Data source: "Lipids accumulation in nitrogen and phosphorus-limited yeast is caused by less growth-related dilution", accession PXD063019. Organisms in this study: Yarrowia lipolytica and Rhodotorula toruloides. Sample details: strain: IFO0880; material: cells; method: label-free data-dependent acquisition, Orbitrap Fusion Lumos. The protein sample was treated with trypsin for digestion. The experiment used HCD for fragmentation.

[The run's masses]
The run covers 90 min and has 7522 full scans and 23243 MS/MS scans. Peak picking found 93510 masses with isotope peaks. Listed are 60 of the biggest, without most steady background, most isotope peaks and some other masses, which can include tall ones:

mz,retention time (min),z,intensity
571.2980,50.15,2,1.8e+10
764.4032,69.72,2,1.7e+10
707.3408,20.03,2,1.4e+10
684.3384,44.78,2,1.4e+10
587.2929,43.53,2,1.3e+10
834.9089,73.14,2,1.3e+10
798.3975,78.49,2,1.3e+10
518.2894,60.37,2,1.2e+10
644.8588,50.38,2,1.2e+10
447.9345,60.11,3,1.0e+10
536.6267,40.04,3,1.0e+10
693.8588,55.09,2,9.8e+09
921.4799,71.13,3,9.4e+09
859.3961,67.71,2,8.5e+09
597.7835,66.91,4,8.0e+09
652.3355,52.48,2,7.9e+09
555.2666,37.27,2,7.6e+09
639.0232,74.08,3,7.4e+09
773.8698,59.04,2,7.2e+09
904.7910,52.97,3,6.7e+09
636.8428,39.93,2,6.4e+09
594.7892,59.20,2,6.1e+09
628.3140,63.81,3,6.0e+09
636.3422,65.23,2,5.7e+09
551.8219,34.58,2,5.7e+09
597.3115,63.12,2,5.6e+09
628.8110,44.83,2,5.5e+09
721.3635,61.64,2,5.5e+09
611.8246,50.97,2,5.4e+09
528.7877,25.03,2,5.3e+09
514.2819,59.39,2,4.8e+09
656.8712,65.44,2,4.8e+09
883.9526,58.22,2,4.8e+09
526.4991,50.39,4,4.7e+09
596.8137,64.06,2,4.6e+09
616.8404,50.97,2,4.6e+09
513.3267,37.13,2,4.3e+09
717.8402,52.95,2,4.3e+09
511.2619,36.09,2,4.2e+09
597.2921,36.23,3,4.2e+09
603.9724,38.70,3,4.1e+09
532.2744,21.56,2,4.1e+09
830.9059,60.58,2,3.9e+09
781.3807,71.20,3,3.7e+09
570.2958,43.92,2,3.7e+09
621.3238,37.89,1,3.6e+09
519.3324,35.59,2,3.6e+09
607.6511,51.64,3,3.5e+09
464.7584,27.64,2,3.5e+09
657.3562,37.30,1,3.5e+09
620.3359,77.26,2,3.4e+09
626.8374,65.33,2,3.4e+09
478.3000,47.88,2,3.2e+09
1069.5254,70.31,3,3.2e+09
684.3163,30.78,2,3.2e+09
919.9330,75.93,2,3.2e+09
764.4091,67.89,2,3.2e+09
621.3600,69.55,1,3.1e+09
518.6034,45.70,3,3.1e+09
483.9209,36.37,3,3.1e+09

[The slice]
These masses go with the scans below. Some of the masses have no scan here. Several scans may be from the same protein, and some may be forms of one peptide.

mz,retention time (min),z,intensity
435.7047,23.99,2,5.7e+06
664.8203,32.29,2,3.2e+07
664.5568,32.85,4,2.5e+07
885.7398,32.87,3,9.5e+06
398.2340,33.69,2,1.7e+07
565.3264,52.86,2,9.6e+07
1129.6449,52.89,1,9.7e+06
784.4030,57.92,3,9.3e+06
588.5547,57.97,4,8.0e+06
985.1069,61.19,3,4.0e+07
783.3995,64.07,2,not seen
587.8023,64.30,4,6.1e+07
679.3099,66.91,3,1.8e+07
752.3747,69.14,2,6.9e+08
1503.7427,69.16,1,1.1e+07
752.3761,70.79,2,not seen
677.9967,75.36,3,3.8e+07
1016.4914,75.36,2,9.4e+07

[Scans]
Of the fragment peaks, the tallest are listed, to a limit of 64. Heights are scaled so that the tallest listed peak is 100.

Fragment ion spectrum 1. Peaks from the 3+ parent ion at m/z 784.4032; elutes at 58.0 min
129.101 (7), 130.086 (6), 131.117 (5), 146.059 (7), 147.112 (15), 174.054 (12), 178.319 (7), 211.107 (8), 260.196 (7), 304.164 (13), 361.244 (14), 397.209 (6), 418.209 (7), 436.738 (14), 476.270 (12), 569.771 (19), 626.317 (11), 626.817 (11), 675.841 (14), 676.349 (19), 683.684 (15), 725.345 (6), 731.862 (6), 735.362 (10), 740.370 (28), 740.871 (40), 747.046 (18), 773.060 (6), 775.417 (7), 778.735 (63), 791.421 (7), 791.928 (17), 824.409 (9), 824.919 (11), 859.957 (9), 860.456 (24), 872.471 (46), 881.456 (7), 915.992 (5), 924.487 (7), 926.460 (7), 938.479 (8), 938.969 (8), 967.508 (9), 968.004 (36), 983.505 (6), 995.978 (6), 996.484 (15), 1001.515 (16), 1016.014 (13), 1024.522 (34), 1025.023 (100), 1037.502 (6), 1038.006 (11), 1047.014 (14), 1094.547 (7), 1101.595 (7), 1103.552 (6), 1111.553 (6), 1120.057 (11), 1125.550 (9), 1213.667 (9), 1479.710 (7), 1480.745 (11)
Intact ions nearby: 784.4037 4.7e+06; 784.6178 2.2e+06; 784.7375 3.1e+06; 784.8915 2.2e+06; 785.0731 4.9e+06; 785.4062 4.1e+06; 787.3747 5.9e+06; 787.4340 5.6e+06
Marked peaks:
778.735 → prec-17(3+)
872.471 → y8
740.871 → b12(2+)+i
1024.522 → y18(2+)
740.370 → b12(2+)
569.771 → b9(2+)
1001.515 → y9
147.112 → y1
361.244 → y3
436.738 → y8(2+)
675.841 → b11(2+)
304.164 → b2
1016.014 → y18-17(2+)
476.270 → y4
626.817 → b10(2+)+i
626.317 → b10(2+)
1038.006 → b18-17(2+)
859.957 → y15(2+)
824.409 → b14(2+)
967.508 → y17(2+)
1213.667 → y11
938.479 → b16(2+)
1479.710 → b12
129.101 → y1-18
260.196 → y2
791.421 → y14(2+)
1094.547 → b19-17(2+)
926.460 → b7
775.417 → y7
418.209 → b3
397.209 → internal-VEPA
130.086 → y1-17
1037.502 → b18-18(2+)
731.862 → b12-17(2+)
983.505 → y9-18
995.978 → b17(2+)
Suggested sequence: LW(kyn)NSQHRPDLVEPALDDTLK (confidence 0.90)

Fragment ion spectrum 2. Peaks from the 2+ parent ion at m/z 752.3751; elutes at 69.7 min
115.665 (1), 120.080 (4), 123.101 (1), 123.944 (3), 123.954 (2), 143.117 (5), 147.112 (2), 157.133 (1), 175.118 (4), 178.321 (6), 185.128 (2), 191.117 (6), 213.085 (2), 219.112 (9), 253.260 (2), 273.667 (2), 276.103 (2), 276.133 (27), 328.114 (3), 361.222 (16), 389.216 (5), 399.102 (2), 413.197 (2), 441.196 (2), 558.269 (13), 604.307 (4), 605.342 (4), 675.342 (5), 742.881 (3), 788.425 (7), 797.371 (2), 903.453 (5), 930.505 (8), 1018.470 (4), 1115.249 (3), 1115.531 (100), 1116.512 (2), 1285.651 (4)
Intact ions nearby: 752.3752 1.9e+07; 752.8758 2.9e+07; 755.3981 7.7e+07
Marked peaks:
1115.531 → b11
276.133 → b3
361.222 → a4
558.269 → y10(2+)
219.112 → b2
788.425 → y7
191.117 → a2
389.216 → b4
903.453 → y8
675.342 → y6
175.118 → y1
1018.470 → y9
1285.651 → y12
604.307 → y5
120.080 → imm. F
328.114 → internal-PDD
213.085 → internal-PD
441.196 → internal-IPDD
185.128 → internal-IA
157.133 → internal-IA-28
Suggested sequence: AFGIPDDIASQVDR (confidence 0.99)

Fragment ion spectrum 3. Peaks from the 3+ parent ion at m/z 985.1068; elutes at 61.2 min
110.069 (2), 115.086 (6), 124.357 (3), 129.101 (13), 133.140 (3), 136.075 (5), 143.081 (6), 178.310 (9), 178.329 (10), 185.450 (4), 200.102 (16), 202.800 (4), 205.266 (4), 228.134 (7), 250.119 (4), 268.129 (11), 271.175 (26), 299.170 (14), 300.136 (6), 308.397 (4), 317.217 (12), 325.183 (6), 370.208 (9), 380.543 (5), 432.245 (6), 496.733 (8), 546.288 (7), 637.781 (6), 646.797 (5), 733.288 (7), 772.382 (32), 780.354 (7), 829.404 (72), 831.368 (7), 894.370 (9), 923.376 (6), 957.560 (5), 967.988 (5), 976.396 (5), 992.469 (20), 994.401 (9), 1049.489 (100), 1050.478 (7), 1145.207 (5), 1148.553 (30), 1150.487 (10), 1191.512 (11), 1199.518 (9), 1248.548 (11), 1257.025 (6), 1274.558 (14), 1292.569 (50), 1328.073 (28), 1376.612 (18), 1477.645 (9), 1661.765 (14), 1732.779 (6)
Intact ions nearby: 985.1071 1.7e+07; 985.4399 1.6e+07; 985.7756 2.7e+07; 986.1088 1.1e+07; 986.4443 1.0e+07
Marked peaks:
1049.489 → y10
829.404 → y8
1292.569 → b13
772.382 → y7
1148.553 → y11
1328.073 → y24(2+)
271.175 → a4
992.469 → y9
1376.612 → y12
200.102 → b3
299.170 → b4
1274.558 → b13-18
1661.765 → y15
129.101 → y1-18
317.217 → y3
1191.512 → b12
1477.645 → y13
894.370 → b17-18(2+)
370.208 → b5
1199.518 → y21(2+)
496.733 → y9(2+)
831.368 → y15(2+)
780.354 → b16-18(2+)
546.288 → y5
228.134 → internal-AGV
1257.025 → y22(2+)
432.245 → y4
143.081 → b2
115.086 → a2
637.781 → b13-18(2+)
136.075 → imm. Y
110.069 → imm. H
Suggested sequence: AAGVAADVGHC(nem)NTPSTC(nem)VGYGPENDGLK (confidence 0.99)

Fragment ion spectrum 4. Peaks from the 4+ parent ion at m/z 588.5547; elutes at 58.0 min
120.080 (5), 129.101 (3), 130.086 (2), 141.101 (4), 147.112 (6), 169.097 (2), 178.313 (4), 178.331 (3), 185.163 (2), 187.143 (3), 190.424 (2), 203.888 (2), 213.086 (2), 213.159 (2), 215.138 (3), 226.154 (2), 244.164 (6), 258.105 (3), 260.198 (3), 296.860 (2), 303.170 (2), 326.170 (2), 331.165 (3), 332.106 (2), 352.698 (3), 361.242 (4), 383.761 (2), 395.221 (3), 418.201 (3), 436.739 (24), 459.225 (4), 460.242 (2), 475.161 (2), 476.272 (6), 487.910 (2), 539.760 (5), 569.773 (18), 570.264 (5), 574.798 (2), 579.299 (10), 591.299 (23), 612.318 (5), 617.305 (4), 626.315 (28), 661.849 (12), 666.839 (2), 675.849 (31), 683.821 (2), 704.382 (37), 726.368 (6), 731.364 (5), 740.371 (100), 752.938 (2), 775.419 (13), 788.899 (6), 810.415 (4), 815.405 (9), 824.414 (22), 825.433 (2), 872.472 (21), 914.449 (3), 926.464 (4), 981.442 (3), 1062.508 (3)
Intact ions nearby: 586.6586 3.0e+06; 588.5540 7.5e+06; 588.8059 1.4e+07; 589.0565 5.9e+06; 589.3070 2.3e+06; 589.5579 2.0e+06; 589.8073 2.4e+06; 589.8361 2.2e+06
The same neutral mass as scan 1, in a different charge state and at about the same time. Recurring here: that scan's b14(2+), y1, y2, y3, y4, y7, y8 and y8(2+).
Marked peaks:
740.371 → b12(2+)
704.382 → y6
675.849 → b11(2+)
626.315 → b10(2+)
436.739 → y8(2+)
591.299 → y5
824.414 → b14(2+)
872.472 → y8
569.773 → b9(2+)
775.419 → y7
815.405 → b14-18(2+)
147.112 → y1
788.899 → b13(2+)
476.272 → y4
731.364 → b12-18(2+)
926.464 → b7
141.101 → internal-PA-28
361.242 → y3
617.305 → b10-18(2+)
129.101 → y1-18
260.198 → y2
187.143 → internal-TL-28
215.138 → internal-TL
352.698 → y6(2+)
213.159 → internal-LV
169.097 → internal-PA
326.170 → internal-PDL
666.839 → b11-18(2+)
332.106 → internal-DDT
185.163 → internal-LV-28
213.086 → internal-PD
130.086 → y1-17
Suggested sequence: LW(kyn)NSQHRPDLVEPALDDTLK (confidence 0.85)

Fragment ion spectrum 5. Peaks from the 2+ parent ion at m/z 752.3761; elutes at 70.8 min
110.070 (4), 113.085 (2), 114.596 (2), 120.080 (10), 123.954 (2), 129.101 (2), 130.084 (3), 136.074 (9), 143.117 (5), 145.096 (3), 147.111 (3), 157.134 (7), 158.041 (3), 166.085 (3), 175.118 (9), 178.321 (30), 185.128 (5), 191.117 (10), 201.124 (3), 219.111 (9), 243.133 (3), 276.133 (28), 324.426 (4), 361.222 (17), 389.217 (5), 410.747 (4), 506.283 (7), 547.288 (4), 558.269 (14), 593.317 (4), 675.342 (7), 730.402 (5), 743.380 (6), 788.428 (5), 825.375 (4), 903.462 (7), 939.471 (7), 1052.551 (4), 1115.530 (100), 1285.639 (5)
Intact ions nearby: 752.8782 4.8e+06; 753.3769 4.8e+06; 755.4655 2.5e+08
The same precursor as scan 2. The peaks in common include that scan's b4, b11, y1, y6, y7, y8, y10(2+) and y12.
Marked peaks:
1115.530 → b11
276.133 → b3
361.222 → a4
558.269 → y10(2+)
120.080 → imm. F
191.117 → a2
175.118 → y1
219.111 → b2
903.462 → y8
675.342 → y6
157.134 → internal-IA-28
743.380 → prec-18(2+)
185.128 → internal-IA
788.428 → y7
1285.639 → y12
389.217 → b4
Suggested sequence: AFGIPDDIASQVDR (confidence 0.99)

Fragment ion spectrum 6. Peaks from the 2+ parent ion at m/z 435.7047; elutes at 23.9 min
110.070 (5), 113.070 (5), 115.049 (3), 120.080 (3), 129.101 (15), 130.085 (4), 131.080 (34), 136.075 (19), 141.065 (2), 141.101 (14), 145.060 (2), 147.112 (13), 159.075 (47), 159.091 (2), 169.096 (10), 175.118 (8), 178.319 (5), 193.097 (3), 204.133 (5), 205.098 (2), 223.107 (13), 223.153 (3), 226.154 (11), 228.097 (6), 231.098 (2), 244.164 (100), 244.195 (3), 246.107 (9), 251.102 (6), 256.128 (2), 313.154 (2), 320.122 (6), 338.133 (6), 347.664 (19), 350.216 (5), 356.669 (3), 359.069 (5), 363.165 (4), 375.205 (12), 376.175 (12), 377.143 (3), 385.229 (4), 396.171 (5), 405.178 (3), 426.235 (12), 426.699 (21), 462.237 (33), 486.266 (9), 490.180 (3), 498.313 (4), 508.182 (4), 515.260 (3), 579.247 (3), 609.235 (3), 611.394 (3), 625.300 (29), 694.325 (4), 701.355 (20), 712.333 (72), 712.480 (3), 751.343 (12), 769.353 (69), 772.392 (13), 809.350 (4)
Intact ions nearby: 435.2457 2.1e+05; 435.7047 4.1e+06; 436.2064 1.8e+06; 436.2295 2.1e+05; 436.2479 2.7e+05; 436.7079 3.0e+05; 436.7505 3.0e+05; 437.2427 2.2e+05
Marked peaks:
244.164 → y2
712.333 → y6
769.353 → y7
159.075 → b2
131.080 → a2
462.237 → y4
625.300 → y5
426.699 → prec-18(2+)
347.664 → y6-18(2+)
136.075 → imm. Y
129.101 → y1-18
147.112 → y1
223.107 → y4-17(2+)
751.343 → y7-18
376.175 → y7-18(2+)
375.205 → y3
226.154 → y2-18
246.107 → b3
320.122 → internal-SYS-18
338.133 → internal-SYS
228.097 → b3-18
251.102 → internal-SY
694.325 → y6-18
130.085 → y1-17
609.235 → b6-18
356.669 → y6(2+)
145.060 → internal-GS
313.154 → y5(2+)
141.065 → b2-18
Suggested sequence: TGSYSMPK (confidence 0.99)

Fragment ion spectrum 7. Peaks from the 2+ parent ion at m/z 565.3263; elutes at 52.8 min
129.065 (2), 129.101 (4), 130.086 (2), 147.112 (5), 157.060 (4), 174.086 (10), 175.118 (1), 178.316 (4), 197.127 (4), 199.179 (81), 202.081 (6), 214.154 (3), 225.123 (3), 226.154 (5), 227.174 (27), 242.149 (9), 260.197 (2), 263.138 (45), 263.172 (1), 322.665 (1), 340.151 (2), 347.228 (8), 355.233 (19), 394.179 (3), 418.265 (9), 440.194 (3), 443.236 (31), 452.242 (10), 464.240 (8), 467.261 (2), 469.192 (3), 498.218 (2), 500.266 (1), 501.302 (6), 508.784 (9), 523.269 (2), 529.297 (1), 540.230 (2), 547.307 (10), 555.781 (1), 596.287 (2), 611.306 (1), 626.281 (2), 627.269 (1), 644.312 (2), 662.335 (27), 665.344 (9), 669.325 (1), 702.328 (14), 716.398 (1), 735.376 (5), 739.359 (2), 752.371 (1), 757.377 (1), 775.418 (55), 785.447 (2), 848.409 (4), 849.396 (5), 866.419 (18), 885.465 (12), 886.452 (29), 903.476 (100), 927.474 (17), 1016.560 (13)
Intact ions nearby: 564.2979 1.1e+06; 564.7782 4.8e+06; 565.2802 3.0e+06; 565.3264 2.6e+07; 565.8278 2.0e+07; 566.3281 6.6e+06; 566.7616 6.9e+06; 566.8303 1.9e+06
Marked peaks:
903.476 → y8
199.179 → a2
775.418 → y7
443.236 → y8-18(2+)
886.452 → y8-17
227.174 → b2
662.335 → y6
355.233 → b3
1016.560 → y9
885.465 → y8-18
547.307 → y5
452.242 → y8(2+)
508.784 → y9(2+)
242.149 → internal-IQ
418.265 → y4
347.228 → y3
147.112 → y1
129.101 → y1-18
214.154 → internal-IQ-28
260.197 → y2
130.086 → y1-17
500.266 → y9-17(2+)
322.665 → y6-18(2+)
529.297 → y5-18
Suggested sequence: IIQLDEASIK (confidence 0.99)

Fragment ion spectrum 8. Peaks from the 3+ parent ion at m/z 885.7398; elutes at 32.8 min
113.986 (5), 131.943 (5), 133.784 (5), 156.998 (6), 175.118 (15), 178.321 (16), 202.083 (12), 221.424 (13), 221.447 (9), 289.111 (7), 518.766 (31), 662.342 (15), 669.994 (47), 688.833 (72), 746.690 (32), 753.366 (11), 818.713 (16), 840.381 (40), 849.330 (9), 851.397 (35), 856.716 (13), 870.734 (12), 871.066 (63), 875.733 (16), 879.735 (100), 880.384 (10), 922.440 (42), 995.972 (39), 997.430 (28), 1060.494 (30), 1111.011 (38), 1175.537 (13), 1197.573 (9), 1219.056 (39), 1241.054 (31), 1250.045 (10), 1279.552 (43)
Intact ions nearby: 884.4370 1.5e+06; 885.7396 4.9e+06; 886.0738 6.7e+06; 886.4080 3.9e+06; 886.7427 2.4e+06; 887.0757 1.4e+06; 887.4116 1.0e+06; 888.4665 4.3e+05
Marked peaks:
879.735 → prec-18(3+)
688.833 → y12(2+)
1279.552 → b12
922.440 → y17-17(2+)
995.972 → y18-17(2+)
1219.056 → y22-17(2+)
1111.011 → y20-17(2+)
851.397 → y15-17(2+)
1241.054 → b23(2+)
518.766 → y9(2+)
1060.494 → y19-17(2+)
997.430 → b18(2+)
818.713 → y22(3+)
175.118 → y1
662.342 → y6
1175.537 → y21-17(2+)
202.083 → b2
753.366 → y13(2+)
849.330 → b8-17
289.111 → b3
Suggested sequence: SNSETEFAAGREPNEMSRPTTSTR (confidence 0.90)

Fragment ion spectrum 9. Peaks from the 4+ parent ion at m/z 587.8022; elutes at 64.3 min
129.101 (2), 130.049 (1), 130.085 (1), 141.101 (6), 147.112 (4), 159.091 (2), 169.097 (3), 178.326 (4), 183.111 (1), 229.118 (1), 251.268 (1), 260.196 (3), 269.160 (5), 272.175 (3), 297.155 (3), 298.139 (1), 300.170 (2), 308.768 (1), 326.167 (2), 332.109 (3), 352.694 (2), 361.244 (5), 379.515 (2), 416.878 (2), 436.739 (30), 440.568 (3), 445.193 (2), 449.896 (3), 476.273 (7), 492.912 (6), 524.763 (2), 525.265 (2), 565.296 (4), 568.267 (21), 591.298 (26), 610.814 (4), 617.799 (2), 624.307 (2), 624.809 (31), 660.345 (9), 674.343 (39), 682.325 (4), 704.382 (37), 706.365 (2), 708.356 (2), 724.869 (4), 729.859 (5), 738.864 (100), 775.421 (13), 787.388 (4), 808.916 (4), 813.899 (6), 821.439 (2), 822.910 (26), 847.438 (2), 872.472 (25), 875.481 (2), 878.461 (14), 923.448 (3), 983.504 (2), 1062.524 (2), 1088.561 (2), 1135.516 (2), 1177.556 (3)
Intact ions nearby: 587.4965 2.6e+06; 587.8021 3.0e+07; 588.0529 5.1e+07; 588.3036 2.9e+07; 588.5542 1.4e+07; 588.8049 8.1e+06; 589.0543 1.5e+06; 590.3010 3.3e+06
Relative to scan 1, this peptide measures about 3.01 Da lighter. The peaks in common include scan 1's y1, y2, y3, y4, y7, y8 and y8(2+). Moved by the same mass, divided by the ion's charge: that scan's b7 to 923.448, b9(2+) to 568.267, b10(2+) to 624.809, b11(2+) to 674.343, b12(2+) to 738.864.
Marked peaks:
738.864 → b12(2+)
674.343 → b11(2+)
704.382 → y6
624.809 → b10(2+)
436.739 → y8(2+)
591.298 → y5
822.910 → b14(2+)
872.472 → y8
568.267 → b9(2+)
775.421 → y7
476.273 → y4
492.912 → b12(3+)
813.899 → b14-18(2+)
141.101 → internal-PA-28
729.859 → b12-18(2+)
361.244 → y3
147.112 → y1
787.388 → b13(2+)
169.097 → internal-PA
449.896 → b11(3+)
260.196 → y2
332.109 → internal-DDT
923.448 → b7
272.175 → a2
300.170 → b2
525.265 → b13(3+)
129.101 → y1-18
445.193 → internal-LDDT
416.878 → b10(3+)
352.694 → y6(2+)
159.091 → imm. W
983.504 → y9-18
298.139 → internal-EPA
130.085 → y1-17
229.118 → internal-DL
Suggested sequence: LWN(deam)SQHRPDLVEPALDDTLK (confidence 0.65) or LWNSQ(deam)HRPDLVEPALDDTLK (confidence 0.30)
Too few site-determining ions to place the modification firmly.

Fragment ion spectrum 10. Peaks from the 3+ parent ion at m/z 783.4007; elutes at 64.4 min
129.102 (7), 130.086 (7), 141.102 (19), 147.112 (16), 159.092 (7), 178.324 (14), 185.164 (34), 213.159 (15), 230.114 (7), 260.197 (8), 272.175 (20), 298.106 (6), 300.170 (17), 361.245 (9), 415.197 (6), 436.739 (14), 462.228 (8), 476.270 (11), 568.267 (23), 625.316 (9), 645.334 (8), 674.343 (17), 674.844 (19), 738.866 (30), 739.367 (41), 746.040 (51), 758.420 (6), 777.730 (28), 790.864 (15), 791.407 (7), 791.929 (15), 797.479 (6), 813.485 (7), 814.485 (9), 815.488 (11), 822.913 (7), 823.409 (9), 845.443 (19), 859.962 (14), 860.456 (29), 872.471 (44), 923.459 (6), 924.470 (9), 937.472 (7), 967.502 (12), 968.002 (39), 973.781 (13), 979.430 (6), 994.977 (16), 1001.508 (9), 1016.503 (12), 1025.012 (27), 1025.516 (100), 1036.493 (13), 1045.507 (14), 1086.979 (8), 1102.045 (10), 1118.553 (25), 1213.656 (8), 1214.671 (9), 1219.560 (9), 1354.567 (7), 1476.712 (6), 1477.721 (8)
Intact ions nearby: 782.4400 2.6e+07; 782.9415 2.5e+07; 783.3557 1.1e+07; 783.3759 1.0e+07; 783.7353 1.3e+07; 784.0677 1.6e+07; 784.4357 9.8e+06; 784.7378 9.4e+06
Compared with scan 1, this peptide measures about 3.01 Da lighter. Shared peaks include scan 1's y3, y4, y8, y8(2+), y9, y11, y15(2+) and y17(2+). Moved by the same mass, divided by the ion's charge: that scan's b3 to 415.197, b9(2+) to 568.267, b11(2+) to 674.343, b12 to 1476.712, b12(2+) to 738.866.
Marked peaks:
872.471 → y8
739.367 → b12(2+)+i
738.866 → b12(2+)
777.730 → prec-17(3+)
1025.012 → y18(2+)
568.267 → b9(2+)
272.175 → a2
674.844 → b11(2+)+i
674.343 → b11(2+)
300.170 → b2
147.112 → y1
859.962 → y15(2+)
436.739 → y8(2+)
1036.493 → b18-17(2+)
967.502 → y17(2+)
1016.503 → y18-17(2+)
476.270 → y4
1001.508 → y9
823.409 → b14(2+)+i
361.245 → y3
1213.656 → y11
1477.721 → b12+i
645.334 → y17(3+)
462.228 → b7(2+)
260.197 → y2
822.913 → b14(2+)
159.092 → imm. W
130.086 → y1-17
129.102 → y1-18
1476.712 → b12
415.197 → b3
Suggested sequence: LWN(deam)SQHRPDLVEPALDDTLK (confidence 0.85) or LWNSQ(deam)HRPDLVEPALDDTLK (confidence 0.05)
Too few site-determining ions to place the modification firmly.

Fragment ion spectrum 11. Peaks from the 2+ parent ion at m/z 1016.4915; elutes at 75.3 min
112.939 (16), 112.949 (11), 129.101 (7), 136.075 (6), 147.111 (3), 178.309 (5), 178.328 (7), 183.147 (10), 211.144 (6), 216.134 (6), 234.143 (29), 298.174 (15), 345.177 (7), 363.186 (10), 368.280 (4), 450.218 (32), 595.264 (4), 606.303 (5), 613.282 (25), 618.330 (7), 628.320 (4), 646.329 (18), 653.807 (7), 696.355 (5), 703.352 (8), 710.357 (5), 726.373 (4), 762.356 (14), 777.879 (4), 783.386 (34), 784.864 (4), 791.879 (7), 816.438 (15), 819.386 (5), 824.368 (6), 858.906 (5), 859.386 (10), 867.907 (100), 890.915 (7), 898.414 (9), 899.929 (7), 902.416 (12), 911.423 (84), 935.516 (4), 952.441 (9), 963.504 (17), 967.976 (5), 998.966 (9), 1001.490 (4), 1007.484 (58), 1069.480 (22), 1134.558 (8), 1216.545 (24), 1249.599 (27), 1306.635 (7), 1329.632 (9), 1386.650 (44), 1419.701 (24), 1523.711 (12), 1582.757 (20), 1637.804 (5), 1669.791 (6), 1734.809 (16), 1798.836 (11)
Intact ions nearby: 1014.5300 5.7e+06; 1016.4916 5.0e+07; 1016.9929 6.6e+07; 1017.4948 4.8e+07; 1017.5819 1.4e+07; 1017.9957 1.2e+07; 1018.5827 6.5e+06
Marked peaks:
867.907 → y16(2+)
911.423 → y17(2+)
1007.484 → prec-18(2+)
1386.650 → y13
783.386 → y7
450.218 → y4
234.143 → y2
1249.599 → b12
613.282 → y5
1419.701 → b14
1216.545 → y11
1069.480 → y10
1582.757 → b15
646.329 → b6
963.504 → b9
1734.809 → y16
298.174 → b3
816.438 → b8
762.356 → y14(2+)
1523.711 → y14
902.416 → y17-18(2+)
1798.836 → b17
363.186 → y3
183.147 → a2
859.386 → y16-17(2+)
1329.632 → y12
898.414 → y8
1134.558 → b11
703.352 → b7
345.177 → y3-18
890.915 → b17-18(2+)
129.101 → y1-18
791.879 → b15(2+)
1306.635 → b13
899.929 → b17(2+)
653.807 → b13(2+)
211.144 → b2
136.075 → imm. Y
1669.791 → b16
216.134 → y2-18
819.386 → y15(2+)
967.976 → y18(2+)
858.906 → y16-18(2+)
710.357 → b14(2+)
726.373 → y6
628.320 → b6-18
595.264 → y5-18
147.111 → y1
Suggested sequence: PLSPNHGLFGNDGLYSESK (confidence 0.99)

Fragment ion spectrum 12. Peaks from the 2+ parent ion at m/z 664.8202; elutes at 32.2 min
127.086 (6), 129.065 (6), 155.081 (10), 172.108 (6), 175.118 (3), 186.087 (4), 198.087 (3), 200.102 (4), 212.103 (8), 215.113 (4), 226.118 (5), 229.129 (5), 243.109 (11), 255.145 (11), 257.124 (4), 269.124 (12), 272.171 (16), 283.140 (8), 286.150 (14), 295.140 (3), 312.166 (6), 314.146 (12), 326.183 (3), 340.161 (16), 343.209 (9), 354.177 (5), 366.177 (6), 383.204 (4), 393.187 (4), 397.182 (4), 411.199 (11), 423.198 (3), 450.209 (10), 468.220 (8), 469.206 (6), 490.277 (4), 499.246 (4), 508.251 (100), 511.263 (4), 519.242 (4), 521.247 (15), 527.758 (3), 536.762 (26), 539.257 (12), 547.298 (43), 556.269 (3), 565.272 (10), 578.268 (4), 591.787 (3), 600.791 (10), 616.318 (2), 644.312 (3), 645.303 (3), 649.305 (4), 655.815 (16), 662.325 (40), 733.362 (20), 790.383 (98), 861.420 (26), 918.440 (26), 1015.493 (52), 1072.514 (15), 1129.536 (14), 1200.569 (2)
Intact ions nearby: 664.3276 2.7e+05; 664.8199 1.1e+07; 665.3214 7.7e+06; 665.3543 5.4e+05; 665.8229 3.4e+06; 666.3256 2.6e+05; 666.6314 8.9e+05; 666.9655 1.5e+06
Marked peaks:
508.251 → y11(2+)
790.383 → y8
1015.493 → y11
547.298 → y5
662.325 → y6
918.440 → y10
861.420 → y9
536.762 → y12(2+)
733.362 → y7
655.815 → prec-18(2+)
272.171 → y2
521.247 → b8-18
1072.514 → y12
1129.536 → y13
286.150 → a5
539.257 → b8
269.124 → internal-GGPG
314.146 → b5
411.199 → b6
255.145 → y2-17
450.209 → b7-18
155.081 → internal-GP
600.791 → y14(2+)
565.272 → y13(2+)
343.209 → y3
468.220 → b7
212.103 → internal-GGP
283.140 → internal-AGGP
129.065 → b2
469.206 → internal-PGAGAN(deam)
172.108 → a3
127.086 → internal-GP-28
226.118 → internal-PGA
229.129 → a4
354.177 → internal-PGAGA
383.204 → a6
393.187 → b6-18
186.087 → internal-AGG
257.124 → b4
578.268 → b9-18
511.263 → a8
649.305 → b10-18
200.102 → b3
490.277 → y4
326.183 → y3-17
175.118 → y1
645.303 → y6-17
1200.569 → y14
Suggested sequence: GAAGGPGAGAN(deam)GFAPR (confidence 0.99)

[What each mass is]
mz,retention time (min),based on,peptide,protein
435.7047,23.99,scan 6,TGSYSMPK,Fatty acid synthase subunit alpha (A0A0K3C4G6)
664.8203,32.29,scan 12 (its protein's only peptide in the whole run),GAAGGPGAGAN(deam)GFAPR,BY PROTMAP: gi|472584504|gb|EMS22098.1| histone deacetylase complex subunit SAP18 [Rhodosporidium toruloides NP11] gi|647395155|emb|CDR36371.1| RHTO0S02e01222g1_1 [Rhodosporidium toruloides] (A0A0K3CQX6) (rests on one peptide)
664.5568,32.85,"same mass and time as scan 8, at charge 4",SNSETEFAAGREPNEMSRPTTSTR,Fatty acid synthase subunit alpha (A0A0K3C4G6)
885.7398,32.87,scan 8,SNSETEFAAGREPNEMSRPTTSTR,Fatty acid synthase subunit alpha (A0A0K3C4G6)
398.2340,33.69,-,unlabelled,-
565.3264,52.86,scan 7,IIQLDEASIK,Xylose reductase (A0A0K3CLY8)
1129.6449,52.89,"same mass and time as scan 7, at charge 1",IIQLDEASIK,Xylose reductase (A0A0K3CLY8)
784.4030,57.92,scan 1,LW(kyn)NSQHRPDLVEPALDDTLK,Xylose reductase (A0A0K3CLY8)
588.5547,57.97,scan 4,LW(kyn)NSQHRPDLVEPALDDTLK,Xylose reductase (A0A0K3CLY8)
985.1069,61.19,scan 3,AAGVAADVGHC(nem)NTPSTC(nem)VGYGPENDGLK,malate dehydrogenase (A0A0K3CQJ5)
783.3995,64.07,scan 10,LWN(deam)SQHRPDLVEPALDDTLK (site uncertain),Xylose reductase (A0A0K3CLY8)
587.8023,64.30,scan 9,LWN(deam)SQHRPDLVEPALDDTLK (site uncertain),Xylose reductase (A0A0K3CLY8)
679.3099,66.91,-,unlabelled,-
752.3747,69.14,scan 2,AFGIPDDIASQVDR,Fatty acid synthase subunit alpha (A0A0K3C4G6)
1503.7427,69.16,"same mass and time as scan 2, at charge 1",AFGIPDDIASQVDR,Fatty acid synthase subunit alpha (A0A0K3C4G6)
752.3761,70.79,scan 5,AFGIPDDIASQVDR,Fatty acid synthase subunit alpha (A0A0K3C4G6)
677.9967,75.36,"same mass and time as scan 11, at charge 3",PLSPNHGLFGNDGLYSESK,Fatty acid synthase subunit alpha (A0A0K3C4G6)
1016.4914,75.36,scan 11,PLSPNHGLFGNDGLYSESK,Fatty acid synthase subunit alpha (A0A0K3C4G6)

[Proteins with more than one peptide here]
- Scans 1, 4, 7, 9 and 10: 2 peptides of Xylose reductase (FGENESH: predicted gene_11.74, A0A0K3CLY8). These scans cover residues 79-98 and 274-283 of its 326 residues.
- Scans 2, 5, 6, 8 and 11: 4 peptides of Fatty acid synthase subunit alpha (FGENESH: predicted gene_1.360, A0A0K3C4G6). These scans cover residues 1878-1896, 2248-2261, 2401-2424 and 2777-2784 of its 2928 residues.